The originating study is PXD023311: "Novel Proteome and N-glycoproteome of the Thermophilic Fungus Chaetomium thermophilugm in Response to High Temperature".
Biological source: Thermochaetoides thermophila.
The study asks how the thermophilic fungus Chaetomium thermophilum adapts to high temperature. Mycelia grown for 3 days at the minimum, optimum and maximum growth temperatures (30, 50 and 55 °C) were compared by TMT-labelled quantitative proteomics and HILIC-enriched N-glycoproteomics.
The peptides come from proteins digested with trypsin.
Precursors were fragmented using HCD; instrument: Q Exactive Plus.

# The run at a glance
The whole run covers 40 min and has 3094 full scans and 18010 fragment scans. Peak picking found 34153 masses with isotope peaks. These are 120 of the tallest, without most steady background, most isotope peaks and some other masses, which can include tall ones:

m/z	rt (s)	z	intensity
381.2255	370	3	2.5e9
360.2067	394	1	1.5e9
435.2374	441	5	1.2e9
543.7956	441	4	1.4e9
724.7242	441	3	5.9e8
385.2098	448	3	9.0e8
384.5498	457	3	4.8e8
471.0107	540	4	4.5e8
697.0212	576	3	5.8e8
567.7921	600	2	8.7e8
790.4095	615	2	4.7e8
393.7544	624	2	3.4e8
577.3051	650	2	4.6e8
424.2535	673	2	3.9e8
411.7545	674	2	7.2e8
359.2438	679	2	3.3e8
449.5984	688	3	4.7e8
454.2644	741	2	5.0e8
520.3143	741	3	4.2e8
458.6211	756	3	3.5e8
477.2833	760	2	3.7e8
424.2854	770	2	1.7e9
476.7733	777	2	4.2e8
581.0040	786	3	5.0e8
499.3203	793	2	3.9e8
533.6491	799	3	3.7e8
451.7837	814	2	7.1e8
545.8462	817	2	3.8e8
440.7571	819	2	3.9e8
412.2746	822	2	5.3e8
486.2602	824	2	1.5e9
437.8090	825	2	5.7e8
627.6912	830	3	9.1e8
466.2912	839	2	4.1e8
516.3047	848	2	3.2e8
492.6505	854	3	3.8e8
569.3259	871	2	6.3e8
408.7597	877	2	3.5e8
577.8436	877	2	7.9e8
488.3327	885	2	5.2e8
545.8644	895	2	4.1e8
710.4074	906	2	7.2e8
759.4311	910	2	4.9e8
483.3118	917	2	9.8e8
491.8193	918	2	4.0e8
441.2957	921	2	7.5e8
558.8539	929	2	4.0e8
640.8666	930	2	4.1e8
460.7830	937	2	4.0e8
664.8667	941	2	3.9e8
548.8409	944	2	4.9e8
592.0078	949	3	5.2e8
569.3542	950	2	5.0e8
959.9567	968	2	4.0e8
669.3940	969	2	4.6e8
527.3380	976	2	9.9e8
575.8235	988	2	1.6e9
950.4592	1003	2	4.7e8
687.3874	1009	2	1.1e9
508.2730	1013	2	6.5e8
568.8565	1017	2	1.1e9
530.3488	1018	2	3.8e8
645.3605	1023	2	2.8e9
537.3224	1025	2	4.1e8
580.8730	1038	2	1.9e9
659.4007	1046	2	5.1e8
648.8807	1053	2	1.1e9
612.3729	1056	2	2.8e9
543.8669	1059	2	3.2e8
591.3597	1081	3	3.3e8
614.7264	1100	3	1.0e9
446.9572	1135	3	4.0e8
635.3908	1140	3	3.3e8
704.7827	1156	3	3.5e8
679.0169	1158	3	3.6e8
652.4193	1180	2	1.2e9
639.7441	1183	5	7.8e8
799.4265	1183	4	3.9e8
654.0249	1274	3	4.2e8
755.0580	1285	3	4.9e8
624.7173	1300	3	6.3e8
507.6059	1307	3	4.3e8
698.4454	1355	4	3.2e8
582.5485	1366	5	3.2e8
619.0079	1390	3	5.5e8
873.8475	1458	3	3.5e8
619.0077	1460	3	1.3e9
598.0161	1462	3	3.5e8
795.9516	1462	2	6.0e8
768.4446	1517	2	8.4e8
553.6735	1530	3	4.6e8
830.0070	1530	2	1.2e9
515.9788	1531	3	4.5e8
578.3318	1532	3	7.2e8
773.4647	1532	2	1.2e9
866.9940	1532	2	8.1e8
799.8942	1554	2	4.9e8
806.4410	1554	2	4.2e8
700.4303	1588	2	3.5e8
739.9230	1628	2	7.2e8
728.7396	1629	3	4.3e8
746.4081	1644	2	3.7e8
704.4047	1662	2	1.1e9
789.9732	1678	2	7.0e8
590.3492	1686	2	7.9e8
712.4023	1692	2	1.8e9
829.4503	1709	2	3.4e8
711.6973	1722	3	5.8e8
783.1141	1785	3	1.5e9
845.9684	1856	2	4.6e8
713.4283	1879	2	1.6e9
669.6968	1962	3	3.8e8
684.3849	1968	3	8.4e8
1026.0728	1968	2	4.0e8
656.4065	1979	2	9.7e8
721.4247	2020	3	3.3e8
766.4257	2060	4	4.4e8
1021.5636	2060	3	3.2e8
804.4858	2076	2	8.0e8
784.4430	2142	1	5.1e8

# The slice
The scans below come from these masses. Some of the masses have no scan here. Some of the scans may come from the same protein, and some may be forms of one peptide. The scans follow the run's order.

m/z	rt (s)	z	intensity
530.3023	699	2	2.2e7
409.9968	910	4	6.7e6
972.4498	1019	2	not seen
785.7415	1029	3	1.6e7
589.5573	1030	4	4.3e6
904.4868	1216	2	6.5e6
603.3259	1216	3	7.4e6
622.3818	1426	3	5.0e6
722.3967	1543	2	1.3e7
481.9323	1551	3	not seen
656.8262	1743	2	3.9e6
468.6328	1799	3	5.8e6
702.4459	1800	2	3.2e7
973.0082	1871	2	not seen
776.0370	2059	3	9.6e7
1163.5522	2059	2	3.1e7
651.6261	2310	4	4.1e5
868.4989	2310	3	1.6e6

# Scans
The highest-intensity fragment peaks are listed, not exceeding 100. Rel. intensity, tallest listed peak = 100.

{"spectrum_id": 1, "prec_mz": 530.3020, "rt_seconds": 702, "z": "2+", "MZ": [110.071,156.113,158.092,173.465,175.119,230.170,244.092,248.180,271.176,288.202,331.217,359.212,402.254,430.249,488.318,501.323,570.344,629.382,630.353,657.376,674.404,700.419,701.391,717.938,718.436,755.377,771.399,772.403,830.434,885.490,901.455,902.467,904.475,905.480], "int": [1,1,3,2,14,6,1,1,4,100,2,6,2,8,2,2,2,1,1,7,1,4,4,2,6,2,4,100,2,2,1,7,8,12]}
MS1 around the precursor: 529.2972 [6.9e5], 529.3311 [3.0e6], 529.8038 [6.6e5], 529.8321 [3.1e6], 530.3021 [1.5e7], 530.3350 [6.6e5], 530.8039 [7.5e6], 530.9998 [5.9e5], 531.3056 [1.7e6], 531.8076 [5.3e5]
Best hit: [+229.1629]-EAVQDIR, probability 0.70
Source protein: Integral membrane protein (CTHT_0071310, G0SFL8, Chaetomium thermophilum), if the peptide is right
Peak annotations: 158.092 [y1-NH3] | 175.119 [y1] | 230.170 [whole tag] | 244.092 [internal QD] | 271.176 [y2-NH3] | 288.202 [y2] | 331.217 [a1] | 359.212 [b1] | 402.254 [a2] | 430.249 [b2] | 501.323 [a3] | 629.382 [a4] | 630.353 [y5] | 657.376 [b4] | 701.391 [y6] | 755.377 [b5-NH3] | 772.403 [b5] | 885.490 [b6]

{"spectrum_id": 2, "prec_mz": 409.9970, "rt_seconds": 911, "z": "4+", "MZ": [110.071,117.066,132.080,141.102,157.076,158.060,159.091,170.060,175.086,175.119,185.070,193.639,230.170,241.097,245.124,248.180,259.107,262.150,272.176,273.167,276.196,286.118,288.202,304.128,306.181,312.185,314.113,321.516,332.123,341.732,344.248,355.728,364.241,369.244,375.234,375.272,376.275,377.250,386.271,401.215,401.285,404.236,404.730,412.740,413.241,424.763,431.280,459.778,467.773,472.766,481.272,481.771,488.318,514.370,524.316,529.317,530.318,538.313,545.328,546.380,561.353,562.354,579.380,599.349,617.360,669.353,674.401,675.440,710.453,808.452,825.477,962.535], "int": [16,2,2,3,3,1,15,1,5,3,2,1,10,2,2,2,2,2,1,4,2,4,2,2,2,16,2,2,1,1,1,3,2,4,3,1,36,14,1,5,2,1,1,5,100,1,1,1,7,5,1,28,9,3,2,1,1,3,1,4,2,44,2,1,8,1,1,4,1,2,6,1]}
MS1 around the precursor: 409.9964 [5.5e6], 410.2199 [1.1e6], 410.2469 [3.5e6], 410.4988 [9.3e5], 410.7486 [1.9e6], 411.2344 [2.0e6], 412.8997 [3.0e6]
Best hit: [+229.1629]-RPINDHLWK[+229.1629], probability 0.99
Source protein: Large ribosomal subunit protein uL2m (CTHT_0009980, G0S0G9, Chaetomium thermophilum)
Peak annotations: 110.071 [imm(H)] | 159.091 [imm(W)] | 193.639 [b1++] | 230.170 [whole tag] | 273.167 [y2-NH3++] | 321.516 [b6+++] | 355.728 [b4++] | 376.275 [y1] | 386.271 [b1] | 404.236 [b5-H2O++] | 404.730 [b5-NH3++] | 413.241 [b5++] | 472.766 [b6-H2O++] | 481.771 [b6++] | 538.313 [b7++] | 545.328 [y2-NH3] | 562.354 [y2] | 579.380 [b3-NH3] | 675.440 [y3] | 710.453 [b4] | 808.452 [b5-NH3] | 825.477 [b5] | 962.535 [b6]

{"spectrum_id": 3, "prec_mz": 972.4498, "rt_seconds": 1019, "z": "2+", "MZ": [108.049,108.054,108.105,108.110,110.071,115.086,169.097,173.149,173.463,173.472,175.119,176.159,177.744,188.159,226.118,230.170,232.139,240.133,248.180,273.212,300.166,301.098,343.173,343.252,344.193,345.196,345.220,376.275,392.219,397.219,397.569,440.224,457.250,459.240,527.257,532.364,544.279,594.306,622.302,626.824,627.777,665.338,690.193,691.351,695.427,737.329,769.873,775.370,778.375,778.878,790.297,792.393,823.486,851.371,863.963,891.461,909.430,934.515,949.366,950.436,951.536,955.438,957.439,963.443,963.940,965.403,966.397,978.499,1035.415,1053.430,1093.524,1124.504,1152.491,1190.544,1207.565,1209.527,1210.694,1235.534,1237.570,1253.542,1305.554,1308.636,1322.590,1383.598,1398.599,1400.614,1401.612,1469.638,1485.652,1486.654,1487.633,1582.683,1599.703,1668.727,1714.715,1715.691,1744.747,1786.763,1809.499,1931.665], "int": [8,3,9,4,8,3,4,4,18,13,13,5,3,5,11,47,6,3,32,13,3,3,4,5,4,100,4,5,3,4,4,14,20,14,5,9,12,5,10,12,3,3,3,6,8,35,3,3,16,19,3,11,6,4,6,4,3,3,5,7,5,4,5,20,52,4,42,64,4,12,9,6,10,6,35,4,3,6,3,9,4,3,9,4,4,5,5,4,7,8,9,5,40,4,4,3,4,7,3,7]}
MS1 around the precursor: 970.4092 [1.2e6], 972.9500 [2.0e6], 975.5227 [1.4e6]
Best hit: [+229.1629]-N[+0.9840]NYDNDSVTFSPQGR, probability 0.99
Source protein: Proteasome subunit alpha type (CTHT_0028210, G0S7I0, Chaetomium thermophilum)
Peak annotations: 175.119 [y1] | 226.118 [internal PQ] | 230.170 [whole tag] | 232.139 [y2] | 343.173 [y3-NH3] | 345.196 [b1] | 440.224 [y4-NH3] | 457.250 [y4] | 459.240 [b2] | 527.257 [y5-NH3] | 544.279 [y5] | 594.306 [a3] | 622.302 [b3] | 691.351 [y6] | 737.329 [b4] | 775.370 [y7-NH3] | 792.393 [y7] | 851.371 [b5] | 891.461 [y8] | 949.366 [b6-NH3] | 963.443 [p-H2O++] | 963.940 [p-NH3++] | 966.397 [b6] | 978.499 [y9] | 1035.415 [b7-H2O] | 1053.430 [b7] | 1093.524 [y10] | 1124.504 [a8] | 1152.491 [b8] | 1190.544 [y11-NH3] | 1207.565 [y11] | 1235.534 [b9-H2O] | 1253.542 [b9] | 1305.554 [y12-NH3] | 1322.590 [y12] | 1383.598 [b10-NH3] | 1400.614 [b10] | 1401.612 [b10 isotope] | 1469.638 [b11-H2O] | 1485.652 [y13] | 1486.654 [y13 isotope] | 1487.633 [b11] | 1582.683 [y14-NH3] | 1599.703 [y14]

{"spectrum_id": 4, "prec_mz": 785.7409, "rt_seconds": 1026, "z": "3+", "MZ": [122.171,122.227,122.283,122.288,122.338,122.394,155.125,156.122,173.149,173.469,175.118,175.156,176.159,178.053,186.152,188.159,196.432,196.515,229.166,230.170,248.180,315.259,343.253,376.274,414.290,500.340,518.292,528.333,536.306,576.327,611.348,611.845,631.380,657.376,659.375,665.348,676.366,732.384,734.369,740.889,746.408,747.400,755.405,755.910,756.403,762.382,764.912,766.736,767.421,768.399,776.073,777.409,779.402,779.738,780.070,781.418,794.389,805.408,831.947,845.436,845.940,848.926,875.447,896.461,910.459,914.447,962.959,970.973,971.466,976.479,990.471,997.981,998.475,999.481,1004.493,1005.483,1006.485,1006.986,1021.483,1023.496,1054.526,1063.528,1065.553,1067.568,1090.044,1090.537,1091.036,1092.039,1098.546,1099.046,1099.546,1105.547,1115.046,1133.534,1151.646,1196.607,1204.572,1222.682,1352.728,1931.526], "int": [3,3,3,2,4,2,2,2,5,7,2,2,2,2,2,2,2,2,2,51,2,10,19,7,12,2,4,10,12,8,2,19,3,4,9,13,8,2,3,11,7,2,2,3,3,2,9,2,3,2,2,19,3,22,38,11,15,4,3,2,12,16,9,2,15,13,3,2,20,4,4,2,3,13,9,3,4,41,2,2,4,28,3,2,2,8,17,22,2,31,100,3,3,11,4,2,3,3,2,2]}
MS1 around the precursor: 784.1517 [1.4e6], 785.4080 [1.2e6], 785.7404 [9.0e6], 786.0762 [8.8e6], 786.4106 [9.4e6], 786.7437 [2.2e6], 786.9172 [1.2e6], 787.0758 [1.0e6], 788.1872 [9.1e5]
Best hit: [+229.1629]-LANMSEEEAK[+229.1629]EEC[+57.0215]K[+229.1629], probability 0.99
Source protein: Obg-like ATPase 1 (CTHT_0053310, G0SDX2, Chaetomium thermophilum)
Peak annotations: 230.170 [whole tag] | 315.259 [a1] | 343.253 [b1] | 376.274 [y1] | 414.290 [b2] | 500.340 [a3] | 518.292 [y2-H2O] | 528.333 [b3] | 536.306 [y2] | 576.327 [y5++] | 611.845 [y6++] | 631.380 [a4] | 659.375 [b4] | 665.348 [y3] | 676.366 [y7++] | 740.889 [y8++] | 746.408 [b5] | 779.738 [p-H2O+++] | 780.070 [p-NH3+++] | 781.418 [b10++] | 794.389 [y4] | 805.408 [y9++] | 845.940 [b11++] | 848.926 [y10++] | 875.447 [b6] | 910.459 [b12++] | 914.447 [y11++] | 962.959 [y12-NH3++] | 971.466 [y12++] | 990.471 [b13++] | 997.981 [y13-H2O++] | 998.475 [y13-NH3++] | 1004.493 [b7] | 1006.986 [y13++] | 1133.534 [b8] | 1151.646 [y5] | 1204.572 [b9] | 1222.682 [y6]

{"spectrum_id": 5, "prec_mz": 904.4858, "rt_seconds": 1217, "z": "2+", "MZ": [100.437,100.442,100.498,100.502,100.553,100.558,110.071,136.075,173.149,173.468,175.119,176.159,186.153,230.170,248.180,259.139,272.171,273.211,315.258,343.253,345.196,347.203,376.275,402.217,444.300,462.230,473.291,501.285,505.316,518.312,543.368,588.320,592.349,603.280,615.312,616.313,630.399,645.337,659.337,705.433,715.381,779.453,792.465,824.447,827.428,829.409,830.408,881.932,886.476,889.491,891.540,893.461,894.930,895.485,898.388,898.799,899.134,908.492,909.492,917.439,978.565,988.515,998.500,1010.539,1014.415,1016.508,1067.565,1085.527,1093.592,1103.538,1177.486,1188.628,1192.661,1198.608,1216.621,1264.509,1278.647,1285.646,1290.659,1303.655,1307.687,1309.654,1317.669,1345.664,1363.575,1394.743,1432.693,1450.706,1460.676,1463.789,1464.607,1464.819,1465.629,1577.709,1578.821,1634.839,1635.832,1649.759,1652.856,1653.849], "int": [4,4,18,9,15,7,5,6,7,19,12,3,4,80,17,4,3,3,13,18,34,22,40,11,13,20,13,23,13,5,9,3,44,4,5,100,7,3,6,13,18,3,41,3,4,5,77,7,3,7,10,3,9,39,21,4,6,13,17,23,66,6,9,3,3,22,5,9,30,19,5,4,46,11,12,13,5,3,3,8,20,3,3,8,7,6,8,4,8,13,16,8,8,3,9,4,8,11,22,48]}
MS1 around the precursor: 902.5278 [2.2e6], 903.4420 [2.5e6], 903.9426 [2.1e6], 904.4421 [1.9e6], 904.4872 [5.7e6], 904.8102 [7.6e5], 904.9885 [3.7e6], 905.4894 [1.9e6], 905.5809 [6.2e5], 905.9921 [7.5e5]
Best hit: [+229.1629]-DGVDVDSVSISEK[+229.1629], probability 0.99
Source protein: DUF1348-domain-containing protein (CTHT_0014350, G0S1P6, Chaetomium thermophilum)
Peak annotations: 230.170 [whole tag] | 345.196 [b1] | 376.275 [y1] | 402.217 [b2] | 473.291 [a3] | 501.285 [b3] | 505.316 [y2] | 588.320 [y9-NH3++] | 592.349 [y3] | 616.313 [b4] | 645.337 [y10-H2O++] | 705.433 [y4] | 715.381 [b5] | 792.465 [y5] | 830.408 [b6] | 891.540 [y6] | 895.485 [p-H2O++] | 917.439 [b7] | 978.565 [y7] | 988.515 [a8] | 998.500 [b8-H2O] | 1016.508 [b8] | 1085.527 [b9-H2O] | 1093.592 [y8] | 1103.538 [b9] | 1188.628 [a10] | 1192.661 [y9] | 1198.608 [b10-H2O] | 1216.621 [b10] | 1285.646 [b11-H2O] | 1290.659 [y10-NH3] | 1303.655 [b11] | 1307.687 [y10] | 1432.693 [b12] | 1463.789 [y12]

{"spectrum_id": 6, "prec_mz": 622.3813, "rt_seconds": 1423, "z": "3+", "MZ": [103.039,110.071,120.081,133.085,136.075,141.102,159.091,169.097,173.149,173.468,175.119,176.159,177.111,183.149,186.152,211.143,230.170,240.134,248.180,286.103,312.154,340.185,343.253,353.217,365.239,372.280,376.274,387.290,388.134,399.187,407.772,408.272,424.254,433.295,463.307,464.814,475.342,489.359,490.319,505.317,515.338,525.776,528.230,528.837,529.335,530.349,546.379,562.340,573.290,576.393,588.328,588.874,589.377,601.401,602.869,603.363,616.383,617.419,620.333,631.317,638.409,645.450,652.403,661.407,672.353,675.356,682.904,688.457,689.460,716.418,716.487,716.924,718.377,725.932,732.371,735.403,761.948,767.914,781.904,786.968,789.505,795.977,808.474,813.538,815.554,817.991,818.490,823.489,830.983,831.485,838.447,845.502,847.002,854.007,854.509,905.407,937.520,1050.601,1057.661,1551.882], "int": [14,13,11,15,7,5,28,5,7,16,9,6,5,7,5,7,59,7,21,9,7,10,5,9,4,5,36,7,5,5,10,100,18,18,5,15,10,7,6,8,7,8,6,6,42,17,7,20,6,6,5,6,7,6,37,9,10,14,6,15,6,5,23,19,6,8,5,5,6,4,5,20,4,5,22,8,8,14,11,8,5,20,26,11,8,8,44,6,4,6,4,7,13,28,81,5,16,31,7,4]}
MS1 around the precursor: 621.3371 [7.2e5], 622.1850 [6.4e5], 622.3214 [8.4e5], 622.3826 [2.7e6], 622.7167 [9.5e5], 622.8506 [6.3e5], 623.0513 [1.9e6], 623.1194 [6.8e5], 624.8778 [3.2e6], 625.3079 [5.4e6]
Best hit: [+229.1629]-LK[+229.1629]DIEFVE[+57.0215]K[+229.1629], probability 0.90
Source protein: Obg-like ATPase 1 (CTHT_0053310, G0SDX2, Chaetomium thermophilum)
Peak annotations: 120.081 [imm(F)] | 230.170 [whole tag] | 343.253 [b1] | 376.274 [y1] | 408.272 [b3++] | 464.814 [b4++] | 529.335 [b5++] | 562.340 [y2] | 602.869 [b6++] | 616.383 [p-H2O+++] | 652.403 [b7++] | 661.407 [y3] | 761.948 [y8++] | 808.474 [y4] | 937.520 [y5] | 1050.601 [y6] | 1057.661 [b5]

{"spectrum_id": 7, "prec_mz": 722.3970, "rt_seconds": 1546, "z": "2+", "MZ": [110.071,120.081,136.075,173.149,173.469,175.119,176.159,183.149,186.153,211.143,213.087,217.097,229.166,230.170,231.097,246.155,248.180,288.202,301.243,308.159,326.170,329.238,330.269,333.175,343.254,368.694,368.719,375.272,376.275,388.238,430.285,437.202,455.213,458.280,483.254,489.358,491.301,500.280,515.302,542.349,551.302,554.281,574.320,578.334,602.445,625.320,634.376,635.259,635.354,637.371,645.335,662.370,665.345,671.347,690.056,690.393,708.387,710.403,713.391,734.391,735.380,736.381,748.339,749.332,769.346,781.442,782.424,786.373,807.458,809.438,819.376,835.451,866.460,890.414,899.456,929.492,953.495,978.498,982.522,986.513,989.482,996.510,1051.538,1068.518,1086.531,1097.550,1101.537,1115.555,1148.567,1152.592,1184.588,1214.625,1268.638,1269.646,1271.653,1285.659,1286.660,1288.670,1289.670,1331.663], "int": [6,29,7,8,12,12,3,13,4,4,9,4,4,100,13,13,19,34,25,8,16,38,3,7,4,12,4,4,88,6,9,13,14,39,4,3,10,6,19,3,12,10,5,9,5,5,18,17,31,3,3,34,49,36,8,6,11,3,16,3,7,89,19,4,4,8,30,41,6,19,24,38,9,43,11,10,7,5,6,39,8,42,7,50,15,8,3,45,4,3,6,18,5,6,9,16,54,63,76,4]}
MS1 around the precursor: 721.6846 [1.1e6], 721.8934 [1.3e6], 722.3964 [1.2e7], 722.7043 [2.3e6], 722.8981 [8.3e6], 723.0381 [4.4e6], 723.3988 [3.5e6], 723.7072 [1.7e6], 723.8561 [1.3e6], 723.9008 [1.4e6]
Best hit: [+229.1629]-VEGFFGSDK[+229.1629], probability 0.99
Source protein: PSP proline-rich domain-containing protein (CTHT_0006280, G0RYD3, Chaetomium thermophilum)
Peak annotations: 120.081 [imm(F)] | 230.170 [whole tag] | 301.243 [a1] | 329.238 [b1] | 376.275 [y1] | 430.285 [a2] | 458.280 [b2] | 491.301 [y2] | 515.302 [b3] | 578.334 [y3] | 634.376 [a4] | 635.354 [y4] | 662.370 [b4] | 713.391 [p-H2O++] | 781.442 [a5] | 782.424 [y5] | 809.438 [b5] | 866.460 [b6] | 929.492 [y6] | 953.495 [b7] | 986.513 [y7] | 1068.518 [b8] | 1097.550 [y8-H2O] | 1115.555 [y8]

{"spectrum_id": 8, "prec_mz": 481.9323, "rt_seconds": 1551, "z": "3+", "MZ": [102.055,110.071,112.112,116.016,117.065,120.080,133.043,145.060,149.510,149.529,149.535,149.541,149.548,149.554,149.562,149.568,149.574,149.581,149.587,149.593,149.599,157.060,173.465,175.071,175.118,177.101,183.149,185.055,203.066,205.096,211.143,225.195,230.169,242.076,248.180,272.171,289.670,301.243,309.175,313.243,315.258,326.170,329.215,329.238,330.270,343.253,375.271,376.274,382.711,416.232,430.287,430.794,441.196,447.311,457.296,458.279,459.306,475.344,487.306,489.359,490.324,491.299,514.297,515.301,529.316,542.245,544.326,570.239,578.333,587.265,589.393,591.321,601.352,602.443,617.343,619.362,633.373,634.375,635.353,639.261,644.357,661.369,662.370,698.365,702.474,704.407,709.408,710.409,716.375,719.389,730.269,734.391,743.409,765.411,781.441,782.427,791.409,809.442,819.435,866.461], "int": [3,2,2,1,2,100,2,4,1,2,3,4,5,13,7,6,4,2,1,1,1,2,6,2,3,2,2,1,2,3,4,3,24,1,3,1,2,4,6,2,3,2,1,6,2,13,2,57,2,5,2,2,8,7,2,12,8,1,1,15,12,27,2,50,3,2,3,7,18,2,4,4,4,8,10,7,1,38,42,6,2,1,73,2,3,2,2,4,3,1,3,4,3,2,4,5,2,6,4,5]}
Same neutral mass as scan 7, in a different charge state and at about the same time. The peaks in common include that scan's b4, b5, b6, y1, y2, y3, y4 and y5.
Best hit: [+229.1629]-VEGFFGSDK[+229.1629], probability 0.99
Source protein: PSP proline-rich domain-containing protein (CTHT_0006280, G0RYD3, Chaetomium thermophilum)
Peak annotations: 102.055 [imm(E)] | 117.065 [internal GS-CO] | 120.080 [imm(F)] | 145.060 [internal GS] | 175.071 [internal SD-CO] | 177.101 [internal GF-CO] | 185.055 [internal SD-H2O] | 203.066 [internal SD] | 205.096 [internal GF] | 230.169 [whole tag] | 289.670 [y3++] | 301.243 [a1] | 309.175 [y4-H2O++] | 329.238 [b1] | 376.274 [y1] | 382.711 [y5-H2O++] | 430.287 [a2] | 458.279 [b2] | 487.306 [a3] | 491.299 [y2] | 515.301 [b3] | 578.333 [y3] | 617.343 [y4-H2O] | 634.375 [a4] | 635.353 [y4] | 644.357 [b4-H2O] | 662.370 [b4] | 781.441 [a5] | 782.427 [y5] | 809.442 [b5] | 866.461 [b6]

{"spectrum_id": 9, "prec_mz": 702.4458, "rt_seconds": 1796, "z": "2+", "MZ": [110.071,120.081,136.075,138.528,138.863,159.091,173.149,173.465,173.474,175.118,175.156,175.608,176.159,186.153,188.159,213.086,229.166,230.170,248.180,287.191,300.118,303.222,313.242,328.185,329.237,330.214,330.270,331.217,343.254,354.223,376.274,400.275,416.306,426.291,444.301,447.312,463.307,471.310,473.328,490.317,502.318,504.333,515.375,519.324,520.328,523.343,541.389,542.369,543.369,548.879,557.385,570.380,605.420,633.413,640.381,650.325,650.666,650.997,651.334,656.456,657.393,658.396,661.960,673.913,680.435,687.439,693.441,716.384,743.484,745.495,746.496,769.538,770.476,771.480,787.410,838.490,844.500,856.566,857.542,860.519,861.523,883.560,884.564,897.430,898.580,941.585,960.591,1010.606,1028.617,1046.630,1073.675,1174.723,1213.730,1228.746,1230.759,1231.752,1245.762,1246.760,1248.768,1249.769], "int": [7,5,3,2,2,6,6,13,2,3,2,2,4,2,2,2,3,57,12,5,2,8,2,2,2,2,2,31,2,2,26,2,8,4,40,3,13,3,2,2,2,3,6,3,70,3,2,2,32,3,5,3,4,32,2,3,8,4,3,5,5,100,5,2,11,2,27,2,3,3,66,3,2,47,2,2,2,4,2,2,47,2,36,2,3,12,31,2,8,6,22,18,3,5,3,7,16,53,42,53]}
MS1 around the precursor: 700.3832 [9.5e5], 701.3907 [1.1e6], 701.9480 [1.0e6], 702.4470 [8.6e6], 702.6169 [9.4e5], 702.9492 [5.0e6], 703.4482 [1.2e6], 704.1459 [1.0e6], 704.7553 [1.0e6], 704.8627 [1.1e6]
Best hit: [+229.1629]-TLVDLIGSK[+229.1629], probability 0.99
Source protein: Proteasome subunit alpha type (CTHT_0028210, G0S7I0, Chaetomium thermophilum)
Peak annotations: 230.170 [whole tag] | 303.222 [a1] | 328.185 [internal LVD] | 331.217 [b1] | 376.274 [y1] | 416.306 [a2] | 426.291 [b2-H2O] | 444.301 [b2] | 463.307 [y2] | 502.318 [y3-H2O] | 515.375 [a3] | 520.328 [y3] | 543.369 [b3] | 633.413 [y4] | 640.381 [b4-H2O] | 658.396 [b4] | 693.441 [p-H2O++] | 743.484 [a5] | 746.496 [y5] | 771.480 [b5] | 844.500 [y6-NH3] | 856.566 [a6] | 861.523 [y6] | 884.564 [b6] | 941.585 [b7] | 960.591 [y7] | 1010.606 [b8-H2O] | 1028.617 [b8] | 1073.675 [y8]

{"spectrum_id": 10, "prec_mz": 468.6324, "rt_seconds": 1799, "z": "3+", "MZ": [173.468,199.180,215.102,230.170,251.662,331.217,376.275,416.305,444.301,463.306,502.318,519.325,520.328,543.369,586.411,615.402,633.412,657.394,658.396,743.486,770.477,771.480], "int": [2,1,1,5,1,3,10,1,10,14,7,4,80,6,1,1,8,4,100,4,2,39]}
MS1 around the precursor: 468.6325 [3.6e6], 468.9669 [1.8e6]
Same neutral mass as scan 9, at another charge and at about the same time. Shared peaks include scan 9's b2, b3, b4, b5, y1, y2, y3 and y4.
Best hit: [+229.1629]-TLVDLIGSK[+229.1629], probability 0.99
Source protein: Proteasome subunit alpha type (CTHT_0028210, G0S7I0, Chaetomium thermophilum)
Peak annotations: 215.102 [internal VD] | 230.170 [whole tag] | 251.662 [y3-H2O++] | 331.217 [b1] | 376.275 [y1] | 416.305 [a2] | 444.301 [b2] | 463.306 [y2] | 502.318 [y3-H2O] | 520.328 [y3] | 543.369 [b3] | 615.402 [y4-H2O] | 633.412 [y4] | 658.396 [b4] | 743.486 [a5] | 771.480 [b5]

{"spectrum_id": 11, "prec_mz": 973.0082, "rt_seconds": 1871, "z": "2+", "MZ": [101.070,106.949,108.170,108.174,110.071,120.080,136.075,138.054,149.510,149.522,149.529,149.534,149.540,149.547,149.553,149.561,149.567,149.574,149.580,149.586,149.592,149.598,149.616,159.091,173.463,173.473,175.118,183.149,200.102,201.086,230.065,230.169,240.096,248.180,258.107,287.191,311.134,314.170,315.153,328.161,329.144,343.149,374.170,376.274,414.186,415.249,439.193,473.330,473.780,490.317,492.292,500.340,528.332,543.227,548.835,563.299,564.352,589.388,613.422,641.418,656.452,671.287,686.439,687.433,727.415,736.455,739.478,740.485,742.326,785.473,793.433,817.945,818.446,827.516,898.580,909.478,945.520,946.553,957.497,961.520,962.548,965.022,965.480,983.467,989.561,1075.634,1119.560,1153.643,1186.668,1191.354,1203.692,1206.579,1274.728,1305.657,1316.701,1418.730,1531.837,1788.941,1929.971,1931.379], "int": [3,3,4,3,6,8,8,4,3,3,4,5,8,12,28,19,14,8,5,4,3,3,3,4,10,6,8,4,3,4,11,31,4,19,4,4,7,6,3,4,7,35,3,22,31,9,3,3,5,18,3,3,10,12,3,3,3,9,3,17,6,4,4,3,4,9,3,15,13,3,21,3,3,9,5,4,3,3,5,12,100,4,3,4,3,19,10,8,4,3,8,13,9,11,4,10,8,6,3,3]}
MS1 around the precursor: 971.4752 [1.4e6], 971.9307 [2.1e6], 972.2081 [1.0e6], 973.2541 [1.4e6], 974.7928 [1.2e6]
Best hit: no peptide assigned
A peptide near this m/z would explain some peaks: [+229.1629]-GQILVSPNDYWGVIR [z=2] - 175.118 [y1] | 415.249 [b2] | 528.332 [b3] | 641.418 [b4] | 740.485 [b5] | 793.433 [y6] | 827.516 [b6] | 1119.560 [y9] | 1153.643 [b9] | 1305.657 [y11] | 1316.701 [b10] | 1531.837 [y13]

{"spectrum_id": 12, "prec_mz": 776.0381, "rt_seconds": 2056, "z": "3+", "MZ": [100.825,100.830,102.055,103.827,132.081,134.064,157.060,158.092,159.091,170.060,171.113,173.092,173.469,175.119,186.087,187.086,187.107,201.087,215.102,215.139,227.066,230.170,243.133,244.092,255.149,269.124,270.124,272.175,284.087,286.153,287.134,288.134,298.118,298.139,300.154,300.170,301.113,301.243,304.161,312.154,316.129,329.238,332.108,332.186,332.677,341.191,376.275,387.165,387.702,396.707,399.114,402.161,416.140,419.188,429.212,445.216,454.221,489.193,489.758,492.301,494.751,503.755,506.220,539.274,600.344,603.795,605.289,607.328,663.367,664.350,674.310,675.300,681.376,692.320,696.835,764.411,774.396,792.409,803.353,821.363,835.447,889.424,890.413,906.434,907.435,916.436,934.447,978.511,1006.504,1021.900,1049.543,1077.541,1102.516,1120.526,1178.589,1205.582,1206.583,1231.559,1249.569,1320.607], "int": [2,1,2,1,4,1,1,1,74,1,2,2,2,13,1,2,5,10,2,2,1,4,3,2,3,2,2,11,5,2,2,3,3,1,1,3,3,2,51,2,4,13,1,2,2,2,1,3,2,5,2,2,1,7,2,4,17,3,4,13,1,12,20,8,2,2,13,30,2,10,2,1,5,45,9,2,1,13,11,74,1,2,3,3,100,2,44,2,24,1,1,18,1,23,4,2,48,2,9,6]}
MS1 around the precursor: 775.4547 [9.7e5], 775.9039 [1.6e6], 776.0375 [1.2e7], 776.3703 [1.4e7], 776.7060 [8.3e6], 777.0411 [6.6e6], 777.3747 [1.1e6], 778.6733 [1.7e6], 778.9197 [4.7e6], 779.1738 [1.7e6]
Best hit: [+229.1629]-VYDGQDVAEWIESVSDER, probability 0.99
Source protein: Proteasome subunit alpha type (CTHT_0028210, G0S7I0, Chaetomium thermophilum)
Peak annotations: 102.055 [imm(E)] | 158.092 [y1-NH3] | 159.091 [imm(W)] | 171.113 [internal VA] | 173.092 [internal AE-CO] | 175.119 [y1] | 186.087 [internal GQ] | 187.107 [internal SV] | 201.087 [internal AE] | 215.102 [internal DV] | 215.139 [internal IE-CO] | 230.170 [whole tag] | 243.133 [internal IE] | 244.092 [internal QD] | 272.175 [internal WI-CO] | 286.153 [y2-H2O] | 287.134 [y2-NH3] | 288.134 [internal EW-CO] | 298.118 [internal EW-H2O] | 300.154 [internal VAE] | 300.170 [internal WI] | 301.113 [internal DGQ] | 301.243 [a1] | 304.161 [y2] | 316.129 [internal EW] | 329.238 [b1] | 332.108 [internal SDE] | 387.165 [internal AEW] | 402.161 [y3-NH3] | 416.140 [internal DGQD] | 419.188 [y3] | 429.212 [internal EWI] | 489.193 [y4-NH3] | 492.301 [b2] | 506.220 [y4] | 605.289 [y5] | 607.328 [b3] | 664.350 [b4] | 674.310 [y6-H2O] | 675.300 [y6-NH3] | 692.320 [y6] | 764.411 [a5] | 774.396 [b5-H2O] | 792.409 [b5] | 803.353 [y7-H2O] | 821.363 [y7] | 889.424 [b6-H2O] | 890.413 [b6-NH3] | 907.435 [b6] | 916.436 [y8-H2O] | 934.447 [y8] | 978.511 [a7] | 1006.504 [b7] | 1049.543 [a8] | 1077.541 [b8] | 1102.516 [y9-H2O] | 1120.526 [y9] | 1178.589 [a9] | 1206.583 [b9] | 1231.559 [y10-H2O] | 1249.569 [y10] | 1320.607 [y11]

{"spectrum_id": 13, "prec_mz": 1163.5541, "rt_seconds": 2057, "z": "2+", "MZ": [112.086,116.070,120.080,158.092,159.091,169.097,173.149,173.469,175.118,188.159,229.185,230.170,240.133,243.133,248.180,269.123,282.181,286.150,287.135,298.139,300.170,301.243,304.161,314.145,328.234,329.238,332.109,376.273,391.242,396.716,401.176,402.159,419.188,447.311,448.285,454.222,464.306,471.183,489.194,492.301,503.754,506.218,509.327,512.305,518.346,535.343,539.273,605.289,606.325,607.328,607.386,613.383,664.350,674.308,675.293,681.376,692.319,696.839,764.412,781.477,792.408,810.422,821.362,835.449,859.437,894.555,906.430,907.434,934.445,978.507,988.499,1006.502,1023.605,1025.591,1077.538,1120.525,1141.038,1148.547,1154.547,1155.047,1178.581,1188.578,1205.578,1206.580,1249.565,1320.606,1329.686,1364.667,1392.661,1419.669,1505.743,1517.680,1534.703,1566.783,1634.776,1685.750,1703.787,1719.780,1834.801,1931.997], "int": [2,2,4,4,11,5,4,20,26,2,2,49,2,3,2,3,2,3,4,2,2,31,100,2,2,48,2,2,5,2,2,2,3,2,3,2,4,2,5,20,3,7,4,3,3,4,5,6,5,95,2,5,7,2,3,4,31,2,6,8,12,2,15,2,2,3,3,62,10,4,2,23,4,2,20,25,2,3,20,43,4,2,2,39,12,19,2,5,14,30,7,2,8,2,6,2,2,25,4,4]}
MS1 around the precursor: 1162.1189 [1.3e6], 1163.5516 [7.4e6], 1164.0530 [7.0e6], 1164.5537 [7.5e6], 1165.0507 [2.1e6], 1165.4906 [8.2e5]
The same neutral mass as scan 12, at another charge and at about the same time. Shared peaks include scan 12's y4, y5, y6, y7, y8, y9, y10 and y11.
Best hit: [+229.1629]-VYDGQDVAEWIESVSDER, probability 0.99
Source protein: Proteasome subunit alpha type (CTHT_0028210, G0S7I0, Chaetomium thermophilum)
Peak annotations: 112.086 [imm(R-NH3)] | 158.092 [y1-NH3] | 159.091 [imm(W)] | 175.118 [y1] | 230.170 [whole tag] | 243.133 [internal IE] | 286.150 [y2-H2O] | 287.135 [y2-NH3] | 300.170 [internal WI] | 301.243 [a1] | 304.161 [y2] | 329.238 [b1] | 332.109 [internal SDE] | 401.176 [y3-H2O] | 402.159 [y3-NH3] | 419.188 [y3] | 464.306 [a2] | 489.194 [y4-NH3] | 492.301 [b2] | 506.218 [y4] | 605.289 [y5] | 607.328 [b3] | 664.350 [b4] | 674.308 [y6-H2O] | 675.293 [y6-NH3] | 692.319 [y6] | 764.412 [a5] | 792.408 [b5] | 821.362 [y7] | 907.434 [b6] | 934.445 [y8] | 978.507 [a7] | 988.499 [b7-H2O] | 1006.502 [b7] | 1077.538 [b8] | 1120.525 [y9] | 1154.547 [p-H2O++] | 1155.047 [p-NH3++] | 1178.581 [a9] | 1188.578 [b9-H2O] | 1206.580 [b9] | 1249.565 [y10] | 1320.606 [y11] | 1364.667 [a10] | 1392.661 [b10] | 1419.669 [y12] | 1505.743 [b11] | 1517.680 [y13-NH3] | 1534.703 [y13] | 1634.776 [b12] | 1719.780 [y15] | 1834.801 [y16]

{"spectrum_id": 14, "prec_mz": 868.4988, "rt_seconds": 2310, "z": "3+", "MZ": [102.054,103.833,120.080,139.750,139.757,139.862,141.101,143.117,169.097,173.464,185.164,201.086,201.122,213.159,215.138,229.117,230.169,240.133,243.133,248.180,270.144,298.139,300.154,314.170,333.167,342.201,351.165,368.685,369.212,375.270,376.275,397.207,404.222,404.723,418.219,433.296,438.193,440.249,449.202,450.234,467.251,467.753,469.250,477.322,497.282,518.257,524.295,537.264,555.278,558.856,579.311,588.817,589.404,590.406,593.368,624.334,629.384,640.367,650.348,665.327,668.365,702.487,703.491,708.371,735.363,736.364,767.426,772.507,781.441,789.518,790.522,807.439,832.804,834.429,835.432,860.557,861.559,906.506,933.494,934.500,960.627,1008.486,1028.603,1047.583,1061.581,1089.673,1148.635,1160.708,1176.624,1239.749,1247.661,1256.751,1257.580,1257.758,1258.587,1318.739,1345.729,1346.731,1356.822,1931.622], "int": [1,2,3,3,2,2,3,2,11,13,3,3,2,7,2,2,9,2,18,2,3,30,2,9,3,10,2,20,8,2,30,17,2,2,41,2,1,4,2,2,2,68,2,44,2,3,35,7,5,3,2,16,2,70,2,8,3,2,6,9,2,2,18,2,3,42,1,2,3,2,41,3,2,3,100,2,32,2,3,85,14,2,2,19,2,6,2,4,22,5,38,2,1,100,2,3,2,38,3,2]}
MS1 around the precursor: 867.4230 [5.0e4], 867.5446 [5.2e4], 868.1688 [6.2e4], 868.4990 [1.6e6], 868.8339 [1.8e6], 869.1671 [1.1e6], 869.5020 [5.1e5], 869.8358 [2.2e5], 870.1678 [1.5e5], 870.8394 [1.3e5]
Best hit: [+229.1629]-AGC[+57.0215]FAVVLEAVPAEVASIITK[+229.1629], probability 0.99
Source protein: 3-methyl-2-oxobutanoate hydroxymethyltransferase (CTHT_0040620, G0SA12, Chaetomium thermophilum)
Peak annotations: 102.054 [imm(E)] | 120.080 [imm(F)] | 141.101 [internal PA-CO] | 169.097 [internal PA] | 185.164 [internal VL-CO] | 201.086 [internal EA] | 201.122 [internal SI] | 213.159 [internal VL] | 215.138 [internal IT] | 229.117 [internal EV] | 230.169 [whole tag] | 243.133 [internal LE] | 298.139 [internal PAE] | 300.154 [internal EAV] | 314.170 [internal LEA] | 342.201 [internal VLE] | 376.275 [y1] | 397.207 [internal EAVP] | 477.322 [y2] | 518.257 [b3] | 555.278 [internal PAEVAS] | 590.406 [y3] | 629.384 [y10++] | 665.327 [b4] | 703.491 [y4] | 708.371 [a5] | 736.364 [b5] | 772.507 [y5-H2O] | 790.522 [y5] | 807.439 [a6] | 835.432 [b6] | 861.559 [y6] | 906.506 [a7] | 934.500 [b7] | 960.627 [y7] | 1047.583 [b8] | 1089.673 [y8] | 1148.635 [a9] | 1160.708 [y9] | 1176.624 [b9] | 1239.749 [y10-H2O] | 1247.661 [b10] | 1257.758 [y10] | 1318.739 [a11] | 1346.731 [b11] | 1356.822 [y11]

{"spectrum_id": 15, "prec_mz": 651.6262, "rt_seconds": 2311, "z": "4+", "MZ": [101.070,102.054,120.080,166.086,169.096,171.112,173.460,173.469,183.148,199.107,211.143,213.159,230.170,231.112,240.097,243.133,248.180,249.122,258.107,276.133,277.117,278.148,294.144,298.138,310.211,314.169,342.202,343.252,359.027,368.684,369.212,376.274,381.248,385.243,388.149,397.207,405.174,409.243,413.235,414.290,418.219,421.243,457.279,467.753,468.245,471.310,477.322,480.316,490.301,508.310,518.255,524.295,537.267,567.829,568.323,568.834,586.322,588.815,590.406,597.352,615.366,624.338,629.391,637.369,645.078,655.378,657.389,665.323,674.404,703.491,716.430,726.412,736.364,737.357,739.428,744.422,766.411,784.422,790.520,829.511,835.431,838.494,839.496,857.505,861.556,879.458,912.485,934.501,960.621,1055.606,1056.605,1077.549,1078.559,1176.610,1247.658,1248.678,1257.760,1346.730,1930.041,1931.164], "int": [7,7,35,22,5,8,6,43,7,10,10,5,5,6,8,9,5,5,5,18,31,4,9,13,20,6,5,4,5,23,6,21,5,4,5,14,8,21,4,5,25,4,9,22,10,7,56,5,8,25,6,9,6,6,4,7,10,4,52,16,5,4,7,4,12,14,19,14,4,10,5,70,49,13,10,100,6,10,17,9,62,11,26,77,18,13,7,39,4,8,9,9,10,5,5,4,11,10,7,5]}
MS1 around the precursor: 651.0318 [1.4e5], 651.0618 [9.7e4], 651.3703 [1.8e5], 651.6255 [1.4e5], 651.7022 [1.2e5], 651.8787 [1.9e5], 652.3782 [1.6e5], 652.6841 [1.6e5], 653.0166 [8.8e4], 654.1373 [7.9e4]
Same neutral mass as scan 14, in a different charge state and at about the same time. Recurring here: scan 14's y2, y3, y4, y5, y6, y7, y10 and y10++.
Best hit: [+229.1629]-AGC[+57.0215]FAVVLEAVPAEVASIITK[+229.1629], probability 0.99
Source protein: 3-methyl-2-oxobutanoate hydroxymethyltransferase (CTHT_0040620, G0SA12, Chaetomium thermophilum)
Peak annotations: 102.054 [imm(E)] | 120.080 [imm(F)] | 230.170 [whole tag] | 298.138 [internal PAE] | 314.169 [internal LEA] | 342.202 [internal VLE] | 376.274 [y1] | 385.243 [internal ASII] | 397.207 [internal EAVP] | 413.235 [internal VLEA] | 468.245 [internal PAEVA] | 477.322 [y2] | 518.255 [b3] | 590.406 [y3] | 629.391 [y10++] | 665.323 [b4] | 703.491 [y4] | 736.364 [b5] | 790.520 [y5] | 835.431 [b6] | 861.556 [y6] | 934.501 [b7] | 960.621 [y7] | 1176.610 [b9] | 1247.658 [b10] | 1257.760 [y10] | 1346.730 [b11]

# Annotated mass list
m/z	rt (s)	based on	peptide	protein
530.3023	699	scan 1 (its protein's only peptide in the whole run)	[+229.1629]-EAVQDIR (uncertain)	Integral membrane protein (G0SFL8), if the peptide is right (rests on one peptide)
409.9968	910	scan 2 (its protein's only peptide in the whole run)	[+229.1629]-RPINDHLWK[+229.1629]	Large ribosomal subunit protein uL2m (G0S0G9) (rests on one peptide)
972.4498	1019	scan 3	[+229.1629]-N[+0.9840]NYDNDSVTFSPQGR	Proteasome subunit alpha type (G0S7I0)
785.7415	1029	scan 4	[+229.1629]-LANMSEEEAK[+229.1629]EEC[+57.0215]K[+229.1629]	Obg-like ATPase 1 (G0SDX2)
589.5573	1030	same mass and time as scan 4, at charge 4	[+229.1629]-LANMSEEEAK[+229.1629]EEC[+57.0215]K[+229.1629]	Obg-like ATPase 1 (G0SDX2)
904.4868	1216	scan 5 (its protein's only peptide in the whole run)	[+229.1629]-DGVDVDSVSISEK[+229.1629]	DUF1348-domain-containing protein (G0S1P6) (rests on one peptide)
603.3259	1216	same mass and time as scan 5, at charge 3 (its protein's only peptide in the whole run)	[+229.1629]-DGVDVDSVSISEK[+229.1629]	DUF1348-domain-containing protein (G0S1P6) (rests on one peptide)
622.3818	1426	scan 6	[+229.1629]-LK[+229.1629]DIEFVE[+57.0215]K[+229.1629]	Obg-like ATPase 1 (G0SDX2)
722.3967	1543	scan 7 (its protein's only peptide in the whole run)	[+229.1629]-VEGFFGSDK[+229.1629]	PSP proline-rich domain-containing protein (G0RYD3) (rests on one peptide)
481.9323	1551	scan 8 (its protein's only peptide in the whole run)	[+229.1629]-VEGFFGSDK[+229.1629]	PSP proline-rich domain-containing protein (G0RYD3) (rests on one peptide)
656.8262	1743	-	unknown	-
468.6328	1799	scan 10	[+229.1629]-TLVDLIGSK[+229.1629]	Proteasome subunit alpha type (G0S7I0)
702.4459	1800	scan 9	[+229.1629]-TLVDLIGSK[+229.1629]	Proteasome subunit alpha type (G0S7I0)
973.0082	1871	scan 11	unknown	-
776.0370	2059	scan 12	[+229.1629]-VYDGQDVAEWIESVSDER	Proteasome subunit alpha type (G0S7I0)
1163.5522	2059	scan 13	[+229.1629]-VYDGQDVAEWIESVSDER	Proteasome subunit alpha type (G0S7I0)
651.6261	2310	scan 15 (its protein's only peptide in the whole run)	[+229.1629]-AGC[+57.0215]FAVVLEAVPAEVASIITK[+229.1629]	3-methyl-2-oxobutanoate hydroxymethyltransferase (G0SA12) (rests on one peptide)
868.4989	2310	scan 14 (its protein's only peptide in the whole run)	[+229.1629]-AGC[+57.0215]FAVVLEAVPAEVASIITK[+229.1629]	3-methyl-2-oxobutanoate hydroxymethyltransferase (G0SA12) (rests on one peptide)

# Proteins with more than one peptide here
- Scans 3, 9, 10, 12 and 13: 3 peptides of Proteasome subunit alpha type (CTHT_0028210, G0S7I0, Chaetomium thermophilum). These scans cover residues 4-18, 96-104 and 223-240 of its 251 residues.
- Scans 4 and 6: 2 peptides of Obg-like ATPase 1 (CTHT_0053310, G0SDX2, Chaetomium thermophilum). These scans cover residues 291-299 and 410-423 of its 594 residues.